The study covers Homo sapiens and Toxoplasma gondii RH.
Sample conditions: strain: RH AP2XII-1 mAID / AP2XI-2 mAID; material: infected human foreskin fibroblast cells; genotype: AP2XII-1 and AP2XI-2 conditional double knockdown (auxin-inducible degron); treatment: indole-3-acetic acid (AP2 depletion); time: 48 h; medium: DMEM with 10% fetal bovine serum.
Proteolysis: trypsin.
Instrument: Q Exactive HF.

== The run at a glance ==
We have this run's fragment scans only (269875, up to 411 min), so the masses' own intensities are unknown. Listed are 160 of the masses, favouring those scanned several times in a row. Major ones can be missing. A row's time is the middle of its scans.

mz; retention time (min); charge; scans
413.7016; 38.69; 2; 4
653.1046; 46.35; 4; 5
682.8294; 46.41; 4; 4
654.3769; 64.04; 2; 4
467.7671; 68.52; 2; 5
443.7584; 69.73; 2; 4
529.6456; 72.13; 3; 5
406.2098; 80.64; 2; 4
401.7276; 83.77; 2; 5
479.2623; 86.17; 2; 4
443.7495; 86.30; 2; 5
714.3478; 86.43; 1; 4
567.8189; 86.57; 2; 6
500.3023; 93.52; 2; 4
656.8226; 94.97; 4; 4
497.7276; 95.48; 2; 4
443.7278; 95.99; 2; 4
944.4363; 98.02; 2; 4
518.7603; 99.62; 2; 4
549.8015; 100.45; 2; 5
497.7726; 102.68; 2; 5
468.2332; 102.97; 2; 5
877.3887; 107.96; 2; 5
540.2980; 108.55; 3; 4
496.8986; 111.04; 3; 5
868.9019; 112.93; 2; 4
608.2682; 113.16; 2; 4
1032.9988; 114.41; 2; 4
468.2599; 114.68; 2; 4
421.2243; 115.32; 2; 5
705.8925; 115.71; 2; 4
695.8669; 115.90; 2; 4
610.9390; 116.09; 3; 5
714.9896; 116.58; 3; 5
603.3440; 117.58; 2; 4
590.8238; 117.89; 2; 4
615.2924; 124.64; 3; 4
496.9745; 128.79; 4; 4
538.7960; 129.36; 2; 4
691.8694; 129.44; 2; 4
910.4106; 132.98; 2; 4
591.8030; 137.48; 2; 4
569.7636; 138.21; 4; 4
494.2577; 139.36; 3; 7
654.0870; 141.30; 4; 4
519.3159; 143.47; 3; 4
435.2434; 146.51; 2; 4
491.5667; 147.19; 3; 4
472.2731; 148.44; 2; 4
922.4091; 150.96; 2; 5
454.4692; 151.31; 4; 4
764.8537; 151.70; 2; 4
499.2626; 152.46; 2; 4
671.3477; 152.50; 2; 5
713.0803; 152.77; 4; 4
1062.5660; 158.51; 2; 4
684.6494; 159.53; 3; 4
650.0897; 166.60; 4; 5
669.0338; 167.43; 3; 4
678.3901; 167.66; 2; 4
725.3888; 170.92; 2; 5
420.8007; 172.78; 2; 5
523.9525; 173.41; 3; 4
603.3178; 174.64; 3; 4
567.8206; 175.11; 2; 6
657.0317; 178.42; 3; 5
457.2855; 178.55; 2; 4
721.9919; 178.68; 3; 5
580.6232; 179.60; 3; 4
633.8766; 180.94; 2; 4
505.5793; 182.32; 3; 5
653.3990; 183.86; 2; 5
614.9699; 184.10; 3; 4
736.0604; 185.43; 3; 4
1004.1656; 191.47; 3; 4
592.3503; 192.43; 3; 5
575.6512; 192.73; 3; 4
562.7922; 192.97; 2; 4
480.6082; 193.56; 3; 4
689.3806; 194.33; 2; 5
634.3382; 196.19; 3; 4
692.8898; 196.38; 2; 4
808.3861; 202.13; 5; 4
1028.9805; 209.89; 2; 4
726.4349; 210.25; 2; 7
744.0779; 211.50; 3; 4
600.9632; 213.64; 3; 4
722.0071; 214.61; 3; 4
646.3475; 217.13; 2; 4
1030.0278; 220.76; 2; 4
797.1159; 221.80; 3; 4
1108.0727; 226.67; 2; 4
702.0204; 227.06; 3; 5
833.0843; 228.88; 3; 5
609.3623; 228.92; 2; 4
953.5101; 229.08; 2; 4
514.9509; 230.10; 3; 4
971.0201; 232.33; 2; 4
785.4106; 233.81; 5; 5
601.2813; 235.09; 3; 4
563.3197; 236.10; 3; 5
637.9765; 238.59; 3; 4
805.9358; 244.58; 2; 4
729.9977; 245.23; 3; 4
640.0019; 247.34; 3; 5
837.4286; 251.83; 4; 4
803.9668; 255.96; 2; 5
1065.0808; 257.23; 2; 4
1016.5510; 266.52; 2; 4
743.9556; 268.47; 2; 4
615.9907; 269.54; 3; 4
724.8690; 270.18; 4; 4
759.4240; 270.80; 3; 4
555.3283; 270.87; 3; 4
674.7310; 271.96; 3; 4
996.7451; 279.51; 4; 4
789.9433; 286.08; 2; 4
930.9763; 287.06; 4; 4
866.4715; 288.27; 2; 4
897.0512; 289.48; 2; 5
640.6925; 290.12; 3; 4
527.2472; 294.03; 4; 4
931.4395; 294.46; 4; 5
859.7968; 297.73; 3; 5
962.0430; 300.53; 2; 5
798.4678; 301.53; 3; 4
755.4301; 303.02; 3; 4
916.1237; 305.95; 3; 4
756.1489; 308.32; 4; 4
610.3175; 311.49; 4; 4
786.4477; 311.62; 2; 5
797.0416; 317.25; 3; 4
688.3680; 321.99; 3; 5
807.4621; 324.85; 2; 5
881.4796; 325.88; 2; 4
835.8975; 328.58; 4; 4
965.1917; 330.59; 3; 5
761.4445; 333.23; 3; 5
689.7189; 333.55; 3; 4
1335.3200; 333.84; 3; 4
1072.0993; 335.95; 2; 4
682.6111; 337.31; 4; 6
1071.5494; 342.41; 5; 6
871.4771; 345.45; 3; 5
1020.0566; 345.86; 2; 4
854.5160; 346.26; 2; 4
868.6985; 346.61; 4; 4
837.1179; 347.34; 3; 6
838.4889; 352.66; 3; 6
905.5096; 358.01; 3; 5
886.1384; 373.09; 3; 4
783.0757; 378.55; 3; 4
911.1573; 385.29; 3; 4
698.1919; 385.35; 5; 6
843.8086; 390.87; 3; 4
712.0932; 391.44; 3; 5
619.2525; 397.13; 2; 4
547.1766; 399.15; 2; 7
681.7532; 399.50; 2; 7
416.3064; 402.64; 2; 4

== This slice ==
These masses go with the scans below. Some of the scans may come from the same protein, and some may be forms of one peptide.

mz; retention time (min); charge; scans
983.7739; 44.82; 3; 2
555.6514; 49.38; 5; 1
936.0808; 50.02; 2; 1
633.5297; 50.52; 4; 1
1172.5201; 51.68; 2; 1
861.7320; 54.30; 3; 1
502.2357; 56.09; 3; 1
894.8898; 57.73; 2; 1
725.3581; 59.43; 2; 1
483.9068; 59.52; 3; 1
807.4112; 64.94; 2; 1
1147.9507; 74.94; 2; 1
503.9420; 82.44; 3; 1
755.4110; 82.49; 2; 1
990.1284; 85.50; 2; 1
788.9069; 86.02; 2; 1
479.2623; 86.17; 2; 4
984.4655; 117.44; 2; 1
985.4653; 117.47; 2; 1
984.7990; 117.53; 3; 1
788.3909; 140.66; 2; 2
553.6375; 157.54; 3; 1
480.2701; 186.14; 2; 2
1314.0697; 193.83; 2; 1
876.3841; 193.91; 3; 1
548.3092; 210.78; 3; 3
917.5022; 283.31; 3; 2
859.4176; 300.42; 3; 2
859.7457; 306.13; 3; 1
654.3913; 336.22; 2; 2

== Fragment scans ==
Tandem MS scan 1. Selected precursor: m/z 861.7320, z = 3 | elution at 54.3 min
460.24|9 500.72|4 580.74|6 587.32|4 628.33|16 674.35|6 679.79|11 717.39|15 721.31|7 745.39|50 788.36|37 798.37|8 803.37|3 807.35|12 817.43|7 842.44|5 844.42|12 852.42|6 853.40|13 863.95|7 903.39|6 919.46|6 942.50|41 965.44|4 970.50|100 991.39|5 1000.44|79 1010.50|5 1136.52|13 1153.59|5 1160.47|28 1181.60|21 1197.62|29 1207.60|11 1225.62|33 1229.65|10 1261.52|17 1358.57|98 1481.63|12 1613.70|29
Explained peaks:
m/z 460.24: y4
m/z 628.33: y6
m/z 788.36: y7
m/z 903.39: y8
m/z 1000.44: y9
m/z 500.72: y9++
m/z 1160.47: y10
m/z 580.74: y10++
m/z 1261.52: y11
m/z 1358.57: y12
m/z 679.79: y12++
m/z 1613.70: y15
m/z 807.35: y15++
m/z 587.32: b5
m/z 674.35: b6
m/z 745.39: b7
m/z 842.44: b8
m/z 970.50: b9
m/z 1225.62: b12
m/z 721.31: y13-H2O++
m/z 717.39: a7
m/z 942.50: a9
m/z 1197.62: a12
Interpretation: TRTEVSAPQPGTPTC(+57.02)PDC(+57.02)PAPMGR, 0.99

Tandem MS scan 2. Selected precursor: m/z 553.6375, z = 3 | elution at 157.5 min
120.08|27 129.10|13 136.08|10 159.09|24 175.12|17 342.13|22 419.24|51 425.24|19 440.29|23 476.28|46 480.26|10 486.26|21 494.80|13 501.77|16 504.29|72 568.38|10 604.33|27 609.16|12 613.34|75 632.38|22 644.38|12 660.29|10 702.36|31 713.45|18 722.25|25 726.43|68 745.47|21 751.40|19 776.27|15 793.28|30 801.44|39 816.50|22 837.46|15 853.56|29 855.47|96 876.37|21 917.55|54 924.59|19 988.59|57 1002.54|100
Explained peaks:
m/z 504.29: y4
m/z 632.38: y5
m/z 745.47: y6
m/z 816.50: y7
m/z 917.55: y8
m/z 988.59: y9
m/z 494.80: y9++
m/z 129.10: y1-H2O
m/z 568.38: y5-CH4SO
m/z 853.56: y8-CH4SO
m/z 924.59: y9-CH4SO
m/z 159.09: imm W
Interpretation: ADWGQLATAIKPM(+15.99)LK, 0.90
Probable co-eluting peptide: DSPEDLFELHSTLR [z=3] - y1 175.12, y4 476.28, y5 613.34, y6 726.43, y7 855.47, y8 1002.54

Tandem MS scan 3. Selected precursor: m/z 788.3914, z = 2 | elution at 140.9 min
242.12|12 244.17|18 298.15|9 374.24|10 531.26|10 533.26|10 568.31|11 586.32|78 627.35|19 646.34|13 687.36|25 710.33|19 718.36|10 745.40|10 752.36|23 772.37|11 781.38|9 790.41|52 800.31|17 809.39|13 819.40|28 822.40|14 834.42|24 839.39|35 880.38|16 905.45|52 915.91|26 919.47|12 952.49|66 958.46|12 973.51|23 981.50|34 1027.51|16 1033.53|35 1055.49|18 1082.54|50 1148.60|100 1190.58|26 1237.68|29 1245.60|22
Explained peaks:
m/z 244.17: y2
m/z 752.36: y6
m/z 839.39: y7
m/z 952.49: y8
m/z 1148.60: y10
m/z 1033.53: y9-H2O
Interpretation: ENPSPVLSMVYDPK, 0.90

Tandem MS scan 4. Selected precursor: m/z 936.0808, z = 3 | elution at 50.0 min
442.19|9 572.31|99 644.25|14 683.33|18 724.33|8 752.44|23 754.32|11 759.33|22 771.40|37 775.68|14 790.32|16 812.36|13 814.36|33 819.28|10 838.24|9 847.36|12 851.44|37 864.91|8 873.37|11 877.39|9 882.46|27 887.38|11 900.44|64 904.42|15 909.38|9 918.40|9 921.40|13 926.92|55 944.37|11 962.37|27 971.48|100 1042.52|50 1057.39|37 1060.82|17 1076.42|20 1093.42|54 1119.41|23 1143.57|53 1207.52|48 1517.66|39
Explained peaks:
m/z 572.31: y5
m/z 771.40: y7
m/z 900.44: y8
m/z 971.48: y9
m/z 1042.52: y10
m/z 1143.57: y11
m/z 790.32: b8
m/z 962.37: b10
m/z 1093.42: b11
m/z 683.33: y6-NH3
m/z 1207.52: y24-NH3++
m/z 644.25: b7-H2O
m/z 944.37: b10-H2O
m/z 442.19: internal PSQE
Interpretation: TTN(+0.98)GDTAQGDMPSQEGATAAEAQPQEAK as its M+1 isotope, 0.90

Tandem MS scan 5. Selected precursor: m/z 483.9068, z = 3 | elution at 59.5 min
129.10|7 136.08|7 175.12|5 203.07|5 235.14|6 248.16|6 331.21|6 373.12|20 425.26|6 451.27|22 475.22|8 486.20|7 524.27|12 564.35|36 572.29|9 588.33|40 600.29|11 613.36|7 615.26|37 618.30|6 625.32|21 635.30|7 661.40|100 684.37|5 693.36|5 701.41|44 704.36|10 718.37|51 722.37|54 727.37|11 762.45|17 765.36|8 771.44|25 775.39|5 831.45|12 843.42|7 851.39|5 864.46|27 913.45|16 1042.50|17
Explained peaks:
m/z 248.16: y2
m/z 524.27: y4
m/z 625.32: y5
m/z 722.37: y6
m/z 615.26: b5
m/z 129.10: y1-H2O
m/z 704.36: y6-H2O
Interpretation: NKPC(+57.02)DLPTFETK, 0.90

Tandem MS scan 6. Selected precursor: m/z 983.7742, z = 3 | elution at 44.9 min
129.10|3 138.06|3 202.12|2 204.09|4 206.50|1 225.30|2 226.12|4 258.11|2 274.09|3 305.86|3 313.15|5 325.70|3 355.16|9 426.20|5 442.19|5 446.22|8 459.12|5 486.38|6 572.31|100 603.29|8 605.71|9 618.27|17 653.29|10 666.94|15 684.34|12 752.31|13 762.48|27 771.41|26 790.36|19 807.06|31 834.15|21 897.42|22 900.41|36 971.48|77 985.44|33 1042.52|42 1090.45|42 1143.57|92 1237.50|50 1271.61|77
Explained peaks:
m/z 572.31: y5
m/z 771.41: y7
m/z 971.48: y9
m/z 1042.52: y10
m/z 1143.57: y11
m/z 1271.61: y13
m/z 446.22: b4
m/z 618.27: b6
m/z 790.36: b8
m/z 1090.45: b11
m/z 1237.50: b12
m/z 129.10: y1-H2O
m/z 900.41: b9-H2O
m/z 226.12: internal QP
m/z 258.11: internal QE
m/z 313.15: internal PSQ
m/z 355.16: internal PQE
m/z 426.20: internal EAQP
m/z 442.19: internal PSQE
Interpretation: KTTN(+0.98)GDTAQGDM(+15.99)PSQEGATAAEAQPQEAK, 0.85; alternatively other, 0.15

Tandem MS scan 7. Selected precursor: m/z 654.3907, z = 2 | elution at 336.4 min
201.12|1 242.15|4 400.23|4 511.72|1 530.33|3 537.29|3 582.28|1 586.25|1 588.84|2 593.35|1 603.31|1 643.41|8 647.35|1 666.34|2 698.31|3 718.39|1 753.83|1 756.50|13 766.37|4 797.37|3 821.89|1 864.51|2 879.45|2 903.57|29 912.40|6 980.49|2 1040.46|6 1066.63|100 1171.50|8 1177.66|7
Explained peaks:
m/z 530.33: y4
m/z 643.41: y5
m/z 756.50: y6
m/z 903.57: y7
m/z 1066.63: y8
m/z 242.15: b2
m/z 1177.66: y9-NH3
m/z 588.84: y9-H2O++
Interpretation: LQYFLLELLR, 0.99

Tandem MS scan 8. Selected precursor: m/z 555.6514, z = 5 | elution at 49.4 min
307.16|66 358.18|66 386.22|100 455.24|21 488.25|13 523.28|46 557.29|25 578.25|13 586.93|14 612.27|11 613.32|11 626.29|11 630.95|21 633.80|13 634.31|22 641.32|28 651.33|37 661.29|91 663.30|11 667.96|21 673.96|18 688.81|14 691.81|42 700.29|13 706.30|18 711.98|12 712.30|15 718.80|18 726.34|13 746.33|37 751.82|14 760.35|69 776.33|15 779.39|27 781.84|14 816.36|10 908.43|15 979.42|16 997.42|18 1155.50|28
Explained peaks:
m/z 386.22: y4
m/z 523.28: y5
m/z 651.33: y6
m/z 779.39: y7
m/z 908.43: y8
m/z 1155.50: y10
m/z 578.25: y10++
m/z 663.30: y12++
m/z 691.81: y13++
m/z 760.35: y14++
m/z 630.95: y17+++
m/z 673.96: y18+++
m/z 711.98: y19+++
m/z 358.18: b3
m/z 455.24: b4
m/z 641.32: b5
m/z 634.31: y6-NH3
m/z 613.32: a5
Interpretation: SRNPWNEDQQHGGLSC(+57.02)EQQHPGGR, 0.99

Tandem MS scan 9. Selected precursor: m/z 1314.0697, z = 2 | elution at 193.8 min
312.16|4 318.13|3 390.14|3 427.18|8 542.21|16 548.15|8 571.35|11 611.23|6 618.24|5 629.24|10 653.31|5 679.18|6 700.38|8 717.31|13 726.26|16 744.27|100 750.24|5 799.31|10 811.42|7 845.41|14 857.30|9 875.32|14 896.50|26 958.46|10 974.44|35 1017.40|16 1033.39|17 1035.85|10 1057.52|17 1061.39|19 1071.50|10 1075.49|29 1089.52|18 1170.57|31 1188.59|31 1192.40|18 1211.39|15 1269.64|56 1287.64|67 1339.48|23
Explained peaks:
m/z 1339.48: y11
m/z 717.31: b6
m/z 845.41: b7
m/z 974.44: b8
m/z 1075.49: b9
m/z 1188.59: b10
m/z 1287.64: b11
m/z 958.46: b17++
m/z 1170.57: b10-H2O
m/z 1269.64: b11-H2O
m/z 312.16: internal PVD
m/z 318.13: internal MW
m/z 427.18: internal PVDD
m/z 542.21: internal PVDDD
m/z 629.24: internal PVDDDS
Interpretation: VVMEEEKETLVPVDDDSDMWME as its M+1 isotope, 0.90

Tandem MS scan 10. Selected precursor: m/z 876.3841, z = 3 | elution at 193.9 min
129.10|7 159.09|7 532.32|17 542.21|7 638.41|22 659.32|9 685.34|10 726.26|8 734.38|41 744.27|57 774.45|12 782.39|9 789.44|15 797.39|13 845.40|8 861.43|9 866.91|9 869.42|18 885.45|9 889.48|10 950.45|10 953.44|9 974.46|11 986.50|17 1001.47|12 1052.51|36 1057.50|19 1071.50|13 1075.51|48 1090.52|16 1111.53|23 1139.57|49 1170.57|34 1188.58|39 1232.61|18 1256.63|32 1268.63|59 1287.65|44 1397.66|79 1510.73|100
Explained peaks:
m/z 845.40: b7
m/z 974.46: b8
m/z 1075.51: b9
m/z 1188.58: b10
m/z 1287.65: b11
m/z 1057.50: b9-H2O
m/z 1170.57: b10-H2O
m/z 542.21: internal PVDDD
m/z 159.09: imm W
Interpretation: VVMEEEKETLVPVDDDSDMWME as its M+1 isotope, 0.60; alternatively other, 0.40

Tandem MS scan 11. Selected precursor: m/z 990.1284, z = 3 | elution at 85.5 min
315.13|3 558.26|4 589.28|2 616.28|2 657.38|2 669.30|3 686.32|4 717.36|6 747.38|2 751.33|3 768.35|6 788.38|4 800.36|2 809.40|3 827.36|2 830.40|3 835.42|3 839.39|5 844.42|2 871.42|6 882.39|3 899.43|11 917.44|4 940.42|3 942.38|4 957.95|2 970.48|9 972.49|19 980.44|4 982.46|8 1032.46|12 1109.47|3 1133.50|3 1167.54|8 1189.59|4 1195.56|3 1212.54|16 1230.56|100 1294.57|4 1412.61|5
Explained peaks:
m/z 717.36: y7
m/z 788.38: y8
m/z 917.44: y9
m/z 1032.46: y10
m/z 1133.50: y11
m/z 1230.56: y12
m/z 315.13: b3
m/z 768.35: b8
m/z 839.39: b9
m/z 1212.54: b12
m/z 899.43: y9-H2O
m/z 751.33: b8-NH3
m/z 558.26: internal PEM(+15.99)LA
m/z 686.32: internal PEM(+15.99)LAQ
Interpretation: AENAPDAVAPEM(+15.99)LAQNVPTDEAGQQDAAK as its M+1 isotope, 0.80; alternatively AENAPDAVAPEM(+15.99)LAQN(+0.98)VPTDEAGQQDAAK, 0.05; alternatively other, 0.15
The extra dalton could be deamidation or an isotope peak.

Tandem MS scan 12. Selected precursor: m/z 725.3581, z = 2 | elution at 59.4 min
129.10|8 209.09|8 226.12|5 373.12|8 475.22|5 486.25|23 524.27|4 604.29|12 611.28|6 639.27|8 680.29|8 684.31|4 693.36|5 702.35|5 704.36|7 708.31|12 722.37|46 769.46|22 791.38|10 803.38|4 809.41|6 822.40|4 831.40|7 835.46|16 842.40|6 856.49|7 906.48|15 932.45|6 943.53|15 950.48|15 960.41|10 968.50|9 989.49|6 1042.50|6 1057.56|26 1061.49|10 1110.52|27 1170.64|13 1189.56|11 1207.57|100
Explained peaks:
m/z 524.27: y4
m/z 722.37: y6
m/z 835.46: y7
m/z 950.48: y8
m/z 1110.52: y9
m/z 1207.57: y10
m/z 604.29: y10++
m/z 129.10: y1-H2O
m/z 704.36: y6-H2O
m/z 1189.56: y10-H2O
m/z 226.12: b2-NH3
m/z 373.12: internal PC(+57.02)D
m/z 475.22: internal PTFE
m/z 684.31: internal PC(+57.02)DLPT
Interpretation: NKPC(+57.02)DLPTFETK, 0.99
Probable co-eluting peptide: M(+15.99)ELNSSPSVPLTR [z=2] - y7 769.46, y8 856.49, y9 943.53, y10 1057.56

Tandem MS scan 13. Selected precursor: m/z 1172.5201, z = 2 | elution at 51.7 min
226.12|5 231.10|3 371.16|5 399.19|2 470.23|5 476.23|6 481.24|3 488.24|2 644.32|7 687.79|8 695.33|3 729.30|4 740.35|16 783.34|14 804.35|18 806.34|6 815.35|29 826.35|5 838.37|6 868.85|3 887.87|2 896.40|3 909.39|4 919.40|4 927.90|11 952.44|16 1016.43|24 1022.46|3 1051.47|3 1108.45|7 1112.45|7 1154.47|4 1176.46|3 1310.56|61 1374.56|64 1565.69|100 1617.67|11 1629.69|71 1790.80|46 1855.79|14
Explained peaks:
m/z 476.23: y4
m/z 644.32: y6
m/z 804.35: y7
m/z 1016.43: y9
m/z 1176.46: y10
m/z 1374.56: y12
m/z 687.79: y12++
m/z 1629.69: y15
m/z 815.35: y15++
m/z 927.90: y17++
m/z 231.10: b2
m/z 488.24: b5
m/z 740.35: y7-CH4SO
m/z 952.44: y9-CH4SO
m/z 1310.56: y12-CH4SO
m/z 729.30: y13-H2O++
m/z 1565.69: y15-CH4SO
m/z 783.34: y15-CH4SO++
m/z 806.34: y15-H2O++
m/z 1790.80: y17-CH4SO
m/z 399.19: b4-H2O
m/z 470.23: b5-H2O
m/z 695.33: b7-H2O
m/z 226.12: internal PQ
m/z 481.24: internal PQPGT
Interpretation: TEVSAPQPGTPTC(+57.02)PDC(+57.02)PAPM(+15.99)GR as its M+2 isotope, 0.90

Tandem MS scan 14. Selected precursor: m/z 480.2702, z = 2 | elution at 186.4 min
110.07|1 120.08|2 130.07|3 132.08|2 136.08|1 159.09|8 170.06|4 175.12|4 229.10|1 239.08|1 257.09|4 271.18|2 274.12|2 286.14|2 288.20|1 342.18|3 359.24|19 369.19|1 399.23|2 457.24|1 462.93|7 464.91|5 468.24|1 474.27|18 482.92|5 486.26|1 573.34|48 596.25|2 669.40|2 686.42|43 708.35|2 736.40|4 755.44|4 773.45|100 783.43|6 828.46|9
Explained peaks:
m/z 175.12: y1
m/z 288.20: y2
m/z 359.24: y3
m/z 474.27: y4
m/z 573.34: y5
m/z 686.42: y6
m/z 773.45: y7
m/z 274.12: b2
m/z 271.18: y2-NH3
m/z 457.24: y4-NH3
m/z 669.40: y6-NH3
m/z 755.44: y7-H2O
m/z 369.19: b3-H2O
m/z 399.23: internal IVDA
m/z 159.09: imm W
Interpretation: WSIVDALR, 0.99

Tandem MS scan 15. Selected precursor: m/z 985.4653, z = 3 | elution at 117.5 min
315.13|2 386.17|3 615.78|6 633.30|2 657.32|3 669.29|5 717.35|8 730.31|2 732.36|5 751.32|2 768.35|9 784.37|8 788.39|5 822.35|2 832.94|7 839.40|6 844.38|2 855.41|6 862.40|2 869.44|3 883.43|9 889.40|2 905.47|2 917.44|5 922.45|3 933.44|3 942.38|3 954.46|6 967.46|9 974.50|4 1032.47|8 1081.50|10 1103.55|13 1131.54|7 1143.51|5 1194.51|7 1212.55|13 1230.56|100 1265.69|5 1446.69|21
Explained peaks:
m/z 717.35: y7
m/z 788.39: y8
m/z 917.44: y9
m/z 1032.47: y10
m/z 1230.56: y12
m/z 615.78: y12++
m/z 315.13: b3
m/z 386.17: b4
m/z 669.29: b7
m/z 768.35: b8
m/z 839.40: b9
m/z 1212.55: y12-H2O
m/z 869.44: y17-H2O++
m/z 751.32: b8-NH3
Interpretation: AENAPDAVAPEMLAQNVPTDEAGQQDAAK as its M+3 isotope, 0.75; alternatively AENAPDAVAPEMLAQN(+0.98)VPTDEAGQQDAAK as its M+2 isotope, 0.10; alternatively other, 0.15
The extra dalton could be deamidation or an isotope peak.

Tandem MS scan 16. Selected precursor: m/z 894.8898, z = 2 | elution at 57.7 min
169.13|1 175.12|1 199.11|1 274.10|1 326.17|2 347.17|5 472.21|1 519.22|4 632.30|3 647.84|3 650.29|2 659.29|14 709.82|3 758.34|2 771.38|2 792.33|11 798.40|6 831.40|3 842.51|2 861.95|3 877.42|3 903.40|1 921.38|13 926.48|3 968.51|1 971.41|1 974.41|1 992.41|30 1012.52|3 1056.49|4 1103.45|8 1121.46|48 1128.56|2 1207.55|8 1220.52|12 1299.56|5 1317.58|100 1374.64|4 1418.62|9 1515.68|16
Explained peaks:
m/z 175.12: y1
m/z 347.17: y3
m/z 519.22: y5
m/z 632.30: y6
m/z 792.33: y7
m/z 921.38: y8
m/z 992.41: y9
m/z 1121.46: y10
m/z 1220.52: y11
m/z 1317.58: y12
m/z 659.29: y12++
m/z 1418.62: y13
m/z 709.82: y13++
m/z 1515.68: y14
m/z 758.34: y14++
m/z 274.10: b3
m/z 472.21: b5
m/z 974.41: y9-H2O
m/z 1103.45: y10-H2O
m/z 1299.56: y12-H2O
m/z 199.11: internal PT
m/z 326.17: internal PVE
Interpretation: SGEPTPVEAEC(+57.02)LGDGDR, 0.99

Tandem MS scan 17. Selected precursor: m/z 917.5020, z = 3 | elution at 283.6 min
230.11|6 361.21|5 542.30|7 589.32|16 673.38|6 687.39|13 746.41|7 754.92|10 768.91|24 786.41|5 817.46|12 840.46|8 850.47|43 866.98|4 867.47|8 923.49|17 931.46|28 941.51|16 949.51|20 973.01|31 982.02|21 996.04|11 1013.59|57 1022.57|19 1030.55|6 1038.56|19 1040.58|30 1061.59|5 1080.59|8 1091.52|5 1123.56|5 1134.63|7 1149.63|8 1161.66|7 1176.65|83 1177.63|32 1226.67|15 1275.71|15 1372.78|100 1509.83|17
Explained peaks:
m/z 361.21: y3
m/z 817.46: y7
m/z 1013.59: y9
m/z 1176.65: y10
m/z 1275.71: y11
m/z 1372.78: y12
m/z 1509.83: y13
m/z 1134.63: y20++
m/z 1226.67: y22++
m/z 850.47: y23+++
m/z 746.41: y13-H2O++
m/z 996.04: y18-NH3++
Interpretation: SNPPSFIQGLTVHPVYPVETLIVDK, 0.90

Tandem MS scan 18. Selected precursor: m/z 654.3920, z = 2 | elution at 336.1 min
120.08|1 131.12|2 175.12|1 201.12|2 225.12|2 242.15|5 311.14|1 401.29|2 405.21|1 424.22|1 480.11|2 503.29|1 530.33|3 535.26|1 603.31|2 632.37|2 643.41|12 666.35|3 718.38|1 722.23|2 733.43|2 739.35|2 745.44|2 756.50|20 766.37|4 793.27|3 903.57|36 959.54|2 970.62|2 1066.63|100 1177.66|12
Same precursor as scan 7 and at about the same time. Recurring here: scan 7's b2, y4, y5, y6, y7 and y8.
Explained peaks:
m/z 175.12: y1
m/z 401.29: y3
m/z 530.33: y4
m/z 643.41: y5
m/z 756.50: y6
m/z 903.57: y7
m/z 1066.63: y8
m/z 242.15: b2
m/z 405.21: b3
m/z 1177.66: y9-NH3
m/z 225.12: b2-NH3
m/z 535.26: b4-NH3
m/z 311.14: internal YF
m/z 424.22: internal YFL
m/z 120.08: imm F
Interpretation: LQYFLLELLR, 0.99

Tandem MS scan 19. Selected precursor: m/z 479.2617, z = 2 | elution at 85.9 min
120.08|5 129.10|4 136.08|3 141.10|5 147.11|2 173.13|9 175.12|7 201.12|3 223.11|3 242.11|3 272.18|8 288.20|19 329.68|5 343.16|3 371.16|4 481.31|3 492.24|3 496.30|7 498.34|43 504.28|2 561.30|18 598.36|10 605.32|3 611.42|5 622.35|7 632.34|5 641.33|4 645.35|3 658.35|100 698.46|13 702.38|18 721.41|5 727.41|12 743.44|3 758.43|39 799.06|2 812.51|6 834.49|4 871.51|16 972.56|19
Explained peaks:
m/z 175.12: y1
m/z 288.20: y2
m/z 504.28: y4
m/z 561.30: y5
m/z 658.35: y6
m/z 329.68: y6++
m/z 641.33: y6-NH3
m/z 272.18: a2
m/z 371.16: internal PGTD
Interpretation: LWPGTDLR, 0.99
Probable co-eluting peptide: TVTSATIVYHLAR [z=3] - b2 201.12, y4 496.30, y6 758.43, y7 871.51, y8 972.56

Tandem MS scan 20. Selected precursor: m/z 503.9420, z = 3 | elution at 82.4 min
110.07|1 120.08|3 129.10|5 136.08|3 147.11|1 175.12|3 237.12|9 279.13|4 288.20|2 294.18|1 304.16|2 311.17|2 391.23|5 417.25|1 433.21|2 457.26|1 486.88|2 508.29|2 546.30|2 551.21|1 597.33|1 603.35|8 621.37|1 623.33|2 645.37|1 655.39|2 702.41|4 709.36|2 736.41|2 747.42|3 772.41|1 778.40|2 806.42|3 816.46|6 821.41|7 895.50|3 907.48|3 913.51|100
Explained peaks:
m/z 175.12: y1
m/z 304.16: y2
m/z 417.25: y3
m/z 603.35: y5
m/z 702.41: y6
m/z 816.46: y7
m/z 913.51: y8
m/z 457.26: y8++
m/z 907.48: b8
m/z 895.50: y8-H2O
m/z 237.12: a2
m/z 311.17: internal PNV
m/z 120.08: imm F
m/z 136.08: imm Y
Interpretation: TYGFKPNVVSIER, 0.99

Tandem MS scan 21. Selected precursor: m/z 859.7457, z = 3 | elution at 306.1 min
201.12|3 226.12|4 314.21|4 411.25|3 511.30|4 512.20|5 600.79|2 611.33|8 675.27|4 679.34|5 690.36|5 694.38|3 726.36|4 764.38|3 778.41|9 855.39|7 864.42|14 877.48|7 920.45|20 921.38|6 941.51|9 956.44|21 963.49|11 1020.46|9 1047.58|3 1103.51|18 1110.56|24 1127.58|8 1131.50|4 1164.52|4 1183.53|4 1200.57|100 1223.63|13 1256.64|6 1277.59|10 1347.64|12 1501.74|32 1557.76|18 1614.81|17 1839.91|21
Explained peaks:
m/z 411.25: y3
m/z 611.33: y5
m/z 726.36: y6
m/z 855.39: y7
m/z 956.44: y8
m/z 1103.51: y9
m/z 1200.57: y10
m/z 600.79: y10++
m/z 1347.64: y11
m/z 1557.76: y13
m/z 921.38: b8
m/z 1020.46: b9
m/z 1183.53: y10-NH3
m/z 512.20: b5-H2O
m/z 675.27: b6-H2O
Interpretation: EN(+0.98)GIDYLDVPLFPFTEDAEHVR, 0.85; alternatively other, 0.15

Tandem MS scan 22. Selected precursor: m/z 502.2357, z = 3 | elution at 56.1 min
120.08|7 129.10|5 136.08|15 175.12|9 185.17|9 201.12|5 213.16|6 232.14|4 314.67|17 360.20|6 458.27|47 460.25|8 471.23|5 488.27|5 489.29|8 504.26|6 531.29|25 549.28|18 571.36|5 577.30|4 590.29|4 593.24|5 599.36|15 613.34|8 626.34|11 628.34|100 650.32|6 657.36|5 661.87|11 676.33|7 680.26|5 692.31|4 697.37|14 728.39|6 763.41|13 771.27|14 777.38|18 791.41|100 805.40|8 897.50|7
Explained peaks:
m/z 175.12: y1
m/z 458.27: y4
m/z 571.36: y5
m/z 771.27: b6
m/z 593.24: b5-H2O
m/z 136.08: imm Y
Interpretation: EHESQC(+57.02)YIPSVR, 0.90

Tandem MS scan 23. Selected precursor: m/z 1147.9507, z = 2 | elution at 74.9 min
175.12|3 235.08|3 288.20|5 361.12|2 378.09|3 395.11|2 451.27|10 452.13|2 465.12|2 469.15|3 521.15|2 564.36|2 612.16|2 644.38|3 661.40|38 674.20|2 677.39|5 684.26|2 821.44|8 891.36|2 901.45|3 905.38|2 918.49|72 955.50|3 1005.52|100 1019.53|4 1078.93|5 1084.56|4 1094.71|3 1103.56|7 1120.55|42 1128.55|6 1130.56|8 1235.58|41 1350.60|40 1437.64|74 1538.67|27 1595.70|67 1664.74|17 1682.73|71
Explained peaks:
m/z 175.12: y1
m/z 288.20: y2
m/z 451.27: y3
m/z 564.36: y4
m/z 661.40: y5
m/z 821.44: y6
m/z 918.49: y7
m/z 1005.52: y8
m/z 1120.55: y9
m/z 1235.58: y10
m/z 1350.60: y11
m/z 1437.64: y12
m/z 1595.70: y14
m/z 1682.73: y15
m/z 235.08: b2
m/z 395.11: b3
m/z 452.13: b4
m/z 612.16: b5
m/z 644.38: y5-NH3
m/z 1664.74: y15-H2O
m/z 378.09: internal C(+57.02)GC(+57.02)
m/z 465.12: internal C(+57.02)GC(+57.02)S
Interpretation: SM(+15.99)C(+57.02)GC(+57.02)SGTSDDDSPC(+57.02)PLYLR as its M+1 isotope, 0.99

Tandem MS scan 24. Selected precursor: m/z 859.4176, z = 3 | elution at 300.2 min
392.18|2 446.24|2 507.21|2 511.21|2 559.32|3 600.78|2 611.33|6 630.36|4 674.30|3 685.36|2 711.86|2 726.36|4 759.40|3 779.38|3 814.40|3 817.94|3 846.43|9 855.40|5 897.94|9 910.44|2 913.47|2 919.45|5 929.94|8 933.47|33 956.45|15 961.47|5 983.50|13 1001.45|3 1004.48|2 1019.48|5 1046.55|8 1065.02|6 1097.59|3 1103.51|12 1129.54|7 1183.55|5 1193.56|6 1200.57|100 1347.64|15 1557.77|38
Against scan 21, this peptide measures about 0.98 Da lighter. Shared peaks include that scan's y6, y7, y8, y9, y10, y10++, y11 and y13. Shifted by that mass: that scan's b9 to 1019.48.
Explained peaks:
m/z 611.33: y5
m/z 726.36: y6
m/z 855.40: y7
m/z 956.45: y8
m/z 1103.51: y9
m/z 1200.57: y10
m/z 600.78: y10++
m/z 1347.64: y11
m/z 1557.77: y13
m/z 779.38: y13++
m/z 1019.48: b9
m/z 1183.55: y10-NH3
m/z 511.21: b5-H2O
m/z 1001.45: b9-H2O
m/z 392.18: internal IDY
m/z 507.21: internal DYLD
Interpretation: ENGIDYLDVPLFPFTEDAEHVR, 0.90
Probable co-eluting peptide: KRADVDEFPGVAHLVSDEYEQISSEALEAAR [z=4] - y4 446.24, y5 559.32, y6 630.36, b6 685.36, b7 814.40, y8 846.43, y9 933.47, b8 961.47, y10 1046.55

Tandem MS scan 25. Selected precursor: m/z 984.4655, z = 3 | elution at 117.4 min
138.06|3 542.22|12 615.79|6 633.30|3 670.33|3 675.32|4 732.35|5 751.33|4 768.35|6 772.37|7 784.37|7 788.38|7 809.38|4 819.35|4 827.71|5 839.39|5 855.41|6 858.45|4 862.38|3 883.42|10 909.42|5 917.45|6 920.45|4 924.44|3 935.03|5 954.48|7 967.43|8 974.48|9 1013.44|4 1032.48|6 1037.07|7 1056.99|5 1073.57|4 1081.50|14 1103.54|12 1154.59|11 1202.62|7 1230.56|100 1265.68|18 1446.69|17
Explained peaks:
m/z 788.38: y8
m/z 917.45: y9
m/z 1230.56: y12
m/z 615.79: y12++
m/z 1056.99: y20++
m/z 768.35: b8
m/z 839.39: b9
m/z 751.33: b8-NH3
Interpretation: AENAPDAVAPEMLAQNVPTDEAGQQDAAK, 0.60; alternatively other, 0.40

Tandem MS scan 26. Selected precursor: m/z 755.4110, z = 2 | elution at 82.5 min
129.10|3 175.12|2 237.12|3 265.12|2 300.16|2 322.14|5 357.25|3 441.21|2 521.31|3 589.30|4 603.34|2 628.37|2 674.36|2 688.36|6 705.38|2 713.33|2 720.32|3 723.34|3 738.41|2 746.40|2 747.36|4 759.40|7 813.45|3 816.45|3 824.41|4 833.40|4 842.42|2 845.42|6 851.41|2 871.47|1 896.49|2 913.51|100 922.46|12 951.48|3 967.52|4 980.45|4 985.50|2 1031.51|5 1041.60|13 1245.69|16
The same neutral mass as scan 20, in a different charge state and at about the same time. The peaks in common include scan 20's y1, y5, y7 and y8.
Explained peaks:
m/z 175.12: y1
m/z 603.34: y5
m/z 816.45: y7
m/z 913.51: y8
m/z 1041.60: y9
m/z 521.31: y9++
m/z 1245.69: y11
m/z 265.12: b2
m/z 322.14: b3
m/z 896.49: y8-NH3
m/z 237.12: a2
m/z 746.40: parent-H2O++
Interpretation: TYGFKPNVVSIER, 0.99

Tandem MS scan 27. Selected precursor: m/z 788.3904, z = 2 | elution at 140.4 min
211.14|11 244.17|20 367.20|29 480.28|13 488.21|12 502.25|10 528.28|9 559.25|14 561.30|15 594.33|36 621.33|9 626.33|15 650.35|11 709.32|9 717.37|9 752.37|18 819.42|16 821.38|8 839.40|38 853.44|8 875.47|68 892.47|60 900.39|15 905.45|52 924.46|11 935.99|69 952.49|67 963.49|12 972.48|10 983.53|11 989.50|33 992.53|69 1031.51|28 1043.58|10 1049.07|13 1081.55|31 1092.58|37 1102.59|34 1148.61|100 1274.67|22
Same precursor as scan 3. Recurring here: scan 3's y2, y6, y7, y8 and y10.
Explained peaks:
m/z 244.17: y2
m/z 621.33: y5
m/z 752.37: y6
m/z 839.40: y7
m/z 952.49: y8
m/z 1148.61: y10
m/z 528.28: internal PVLSM
Interpretation: ENPSPVLSMVYDPK, 0.90

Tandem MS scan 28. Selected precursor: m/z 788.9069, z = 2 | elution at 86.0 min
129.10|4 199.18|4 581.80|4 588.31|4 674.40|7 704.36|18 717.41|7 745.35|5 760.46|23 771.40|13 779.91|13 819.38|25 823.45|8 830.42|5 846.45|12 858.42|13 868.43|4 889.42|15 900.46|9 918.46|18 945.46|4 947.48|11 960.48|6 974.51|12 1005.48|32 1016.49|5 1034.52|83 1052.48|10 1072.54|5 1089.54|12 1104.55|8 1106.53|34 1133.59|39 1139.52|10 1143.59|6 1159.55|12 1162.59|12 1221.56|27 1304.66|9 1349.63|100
Explained peaks:
m/z 704.36: y6
m/z 819.38: y7
m/z 918.46: y8
m/z 1005.48: y9
m/z 1106.53: y10
m/z 1221.56: y11
m/z 1349.63: y13
m/z 199.18: a2
Interpretation: ILGADTSVDLEETGR as its M+1 isotope, 0.90

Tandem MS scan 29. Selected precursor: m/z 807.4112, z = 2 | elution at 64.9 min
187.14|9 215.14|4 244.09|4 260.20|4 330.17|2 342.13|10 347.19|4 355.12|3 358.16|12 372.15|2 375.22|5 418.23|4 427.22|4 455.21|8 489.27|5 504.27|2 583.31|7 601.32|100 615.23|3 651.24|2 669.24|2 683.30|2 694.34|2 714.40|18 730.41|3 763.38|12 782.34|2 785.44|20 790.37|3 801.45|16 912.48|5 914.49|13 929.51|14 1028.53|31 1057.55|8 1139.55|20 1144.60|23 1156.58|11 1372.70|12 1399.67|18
Explained peaks:
m/z 260.20: y2
m/z 375.22: y3
m/z 504.27: y4
m/z 601.32: y5
m/z 714.40: y6
m/z 785.44: y7
m/z 914.49: y8
m/z 1028.53: y9
m/z 1156.58: y10
m/z 1399.67: y12
m/z 215.14: b2
m/z 330.17: b3
m/z 583.31: y5-H2O
m/z 1139.55: y10-NH3
m/z 683.30: b6-NH3
m/z 187.14: a2
m/z 244.09: internal DQ
m/z 342.13: internal PED
m/z 358.16: internal EDL
m/z 372.15: internal DQQ
m/z 455.21: internal LPED
Interpretation: TIDQQNEALPEDLK, 0.90

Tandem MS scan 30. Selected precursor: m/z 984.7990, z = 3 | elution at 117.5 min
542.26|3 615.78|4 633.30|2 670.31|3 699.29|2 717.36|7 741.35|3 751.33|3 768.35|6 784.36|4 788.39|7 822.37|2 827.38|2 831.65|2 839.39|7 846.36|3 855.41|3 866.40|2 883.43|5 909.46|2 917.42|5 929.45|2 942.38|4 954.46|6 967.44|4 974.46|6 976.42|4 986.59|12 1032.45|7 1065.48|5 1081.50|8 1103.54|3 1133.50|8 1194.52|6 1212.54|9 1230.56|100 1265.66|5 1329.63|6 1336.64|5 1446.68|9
Explained peaks:
m/z 717.36: y7
m/z 788.39: y8
m/z 917.42: y9
m/z 1032.45: y10
m/z 1133.50: y11
m/z 1230.56: y12
m/z 615.78: y12++
m/z 1329.63: y13
m/z 768.35: b8
m/z 839.39: b9
m/z 1065.48: b11
m/z 1212.54: y12-H2O
m/z 751.33: b8-NH3
m/z 822.37: b9-NH3
m/z 542.26: internal PEMLA
Interpretation: AENAPDAVAPEMLAQNVPTDEAGQQDAAK as its M+1 isotope, 0.90

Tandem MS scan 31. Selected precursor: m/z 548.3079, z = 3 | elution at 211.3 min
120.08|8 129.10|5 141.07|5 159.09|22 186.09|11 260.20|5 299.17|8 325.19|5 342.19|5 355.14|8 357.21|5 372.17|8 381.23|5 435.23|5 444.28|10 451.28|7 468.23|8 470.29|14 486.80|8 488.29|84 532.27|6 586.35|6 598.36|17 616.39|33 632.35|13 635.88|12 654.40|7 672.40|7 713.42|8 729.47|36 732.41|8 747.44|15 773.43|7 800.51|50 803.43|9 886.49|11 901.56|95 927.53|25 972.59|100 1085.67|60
Relative to scan 2, this peptide measures about 15.99 Da lighter. Shifted by that mass: scan 2's y4 to 488.29, y5 to 616.39, y6 to 729.47, y7 to 800.51, y8 to 901.56.
Explained peaks:
m/z 260.20: y2
m/z 488.29: y4
m/z 616.39: y5
m/z 729.47: y6
m/z 800.51: y7
m/z 901.56: y8
m/z 451.28: y8++
m/z 972.59: y9
m/z 486.80: y9++
m/z 1085.67: y10
m/z 635.88: y12++
m/z 129.10: y1-H2O
m/z 598.36: y11-H2O++
m/z 355.14: b3-H2O
m/z 186.09: internal GQ
m/z 299.17: internal GQL
m/z 342.19: internal PML
m/z 357.21: internal LATA
m/z 372.17: internal WGQ
m/z 159.09: imm W
Interpretation: ADWGQLATAIKPMLK, 0.99

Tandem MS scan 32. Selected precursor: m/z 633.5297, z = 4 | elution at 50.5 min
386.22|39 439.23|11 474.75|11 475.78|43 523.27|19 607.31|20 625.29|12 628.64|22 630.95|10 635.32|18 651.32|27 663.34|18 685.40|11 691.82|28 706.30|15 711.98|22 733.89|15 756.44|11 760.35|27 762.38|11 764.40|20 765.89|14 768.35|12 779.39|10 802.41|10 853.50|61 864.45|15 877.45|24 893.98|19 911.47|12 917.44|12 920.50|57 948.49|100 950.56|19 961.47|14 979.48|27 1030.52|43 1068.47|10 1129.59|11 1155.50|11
Against scan 8, this peptide measures about 243.13 Da lighter. The peaks in common include scan 8's y4, y5, y7, y10, y13++, y14++, y17+++ and y19+++.
Explained peaks:
m/z 386.22: y4
m/z 523.27: y5
m/z 779.39: y7
m/z 1068.47: y9
m/z 1155.50: y10
m/z 691.82: y13++
m/z 760.35: y14++
m/z 630.95: y17+++
m/z 711.98: y19+++
Interpretation: NPWNEDQQHGGLSC(+57.02)EQQHPGGR, 0.90

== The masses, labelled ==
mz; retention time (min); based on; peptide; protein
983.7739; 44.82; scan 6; KTTN(+0.98)GDTAQGDM(+15.99)PSQEGATAAEAQPQEAK; RON10
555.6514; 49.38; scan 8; SRNPWNEDQQHGGLSC(+57.02)EQQHPGGR; Microneme protein 2 (A0A0F7UZH2)
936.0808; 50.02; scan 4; TTN(+0.98)GDTAQGDMPSQEGATAAEAQPQEAK as its M+1 isotope; RON10
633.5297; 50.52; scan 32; NPWNEDQQHGGLSC(+57.02)EQQHPGGR; Microneme protein 2 (A0A0F7UZH2)
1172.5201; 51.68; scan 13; TEVSAPQPGTPTC(+57.02)PDC(+57.02)PAPM(+15.99)GR as its M+2 isotope; Microneme protein 2 (A0A0F7UZH2)
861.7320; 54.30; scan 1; TRTEVSAPQPGTPTC(+57.02)PDC(+57.02)PAPMGR; Microneme protein 2 (A0A0F7UZH2)
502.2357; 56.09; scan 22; EHESQC(+57.02)YIPSVR; RON10
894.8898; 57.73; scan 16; SGEPTPVEAEC(+57.02)LGDGDR; RON10
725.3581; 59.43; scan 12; NKPC(+57.02)DLPTFETK; Microneme protein 2 (A0A0F7UZH2)
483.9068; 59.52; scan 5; NKPC(+57.02)DLPTFETK; Microneme protein 2 (A0A0F7UZH2)
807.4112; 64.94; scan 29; TIDQQNEALPEDLK; Microneme protein 2 (A0A0F7UZH2)
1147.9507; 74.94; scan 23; SM(+15.99)C(+57.02)GC(+57.02)SGTSDDDSPC(+57.02)PLYLR as its M+1 isotope; Microneme protein 2 (A0A0F7UZH2)
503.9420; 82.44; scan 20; TYGFKPNVVSIER; RON10
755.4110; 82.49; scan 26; TYGFKPNVVSIER; RON10
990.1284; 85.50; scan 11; AENAPDAVAPEM(+15.99)LAQNVPTDEAGQQDAAK as its M+1 isotope (uncertain); RON10
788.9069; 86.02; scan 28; ILGADTSVDLEETGR as its M+1 isotope; ATP5F1A
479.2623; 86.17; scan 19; LWPGTDLR; Microneme protein 2 (A0A0F7UZH2)
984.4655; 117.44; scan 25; AENAPDAVAPEMLAQNVPTDEAGQQDAAK (uncertain); RON10, if the peptide is right
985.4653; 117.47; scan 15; AENAPDAVAPEMLAQNVPTDEAGQQDAAK as its M+3 isotope (uncertain); RON10
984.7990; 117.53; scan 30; AENAPDAVAPEMLAQNVPTDEAGQQDAAK as its M+1 isotope; RON10
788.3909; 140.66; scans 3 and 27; ENPSPVLSMVYDPK; PX domain and WD40 repeat-containing protein (B9Q8G5)
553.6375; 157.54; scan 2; ADWGQLATAIKPM(+15.99)LK; Microneme protein 2 (A0A0F7UZH2)
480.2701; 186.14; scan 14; WSIVDALR; Microneme protein 2 (A0A0F7UZH2)
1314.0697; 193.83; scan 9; VVMEEEKETLVPVDDDSDMWME as its M+1 isotope; Microneme protein 2 (A0A0F7UZH2)
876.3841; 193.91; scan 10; VVMEEEKETLVPVDDDSDMWME as its M+1 isotope (uncertain); Microneme protein 2 (A0A0F7UZH2), if the peptide is right
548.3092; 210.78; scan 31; ADWGQLATAIKPMLK; Microneme protein 2 (A0A0F7UZH2)
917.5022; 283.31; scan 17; SNPPSFIQGLTVHPVYPVETLIVDK; PX domain and WD40 repeat-containing protein (B9Q8G5)
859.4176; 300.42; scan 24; ENGIDYLDVPLFPFTEDAEHVR; RON10
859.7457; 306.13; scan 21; EN(+0.98)GIDYLDVPLFPFTEDAEHVR; RON10
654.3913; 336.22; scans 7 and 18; LQYFLLELLR; PX domain and WD40 repeat-containing protein (B9Q8G5)

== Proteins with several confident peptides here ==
- Scans 1, 2, 5, 8, 9, 12, 13, 14, 19, 23, 29, 31 and 32: 11 peptides of Microneme protein 2 (BN1205_047640, A0A0F7UZH2, Toxoplasma gondii). These scans cover residues 29-36, 227-261, 294-317, 450-457, 494-517, 569-582, 629-640 and 748-769 of its 769 residues. Scan 10 may belong here too.
- Scans 3, 7, 17, 18 and 27: 3 peptides of PX domain and WD40 repeat-containing protein (BN1205_069170, B9Q8G5, Toxoplasma gondii). These scans cover residues 84-93, 321-345 and 380-393 of its 632 residues.
- Scans 4, 6, 11, 15, 16, 20, 21, 22, 24, 26 and 30: 7 peptides of Rhoptry neck protein 10 (RON10, A0A140CWX0, Toxoplasma gondii). These scans cover residues 145-173, 293-305, 376-392, 543-554, 560-581 and 666-694 of its 835 residues. Scan 25 may belong here too.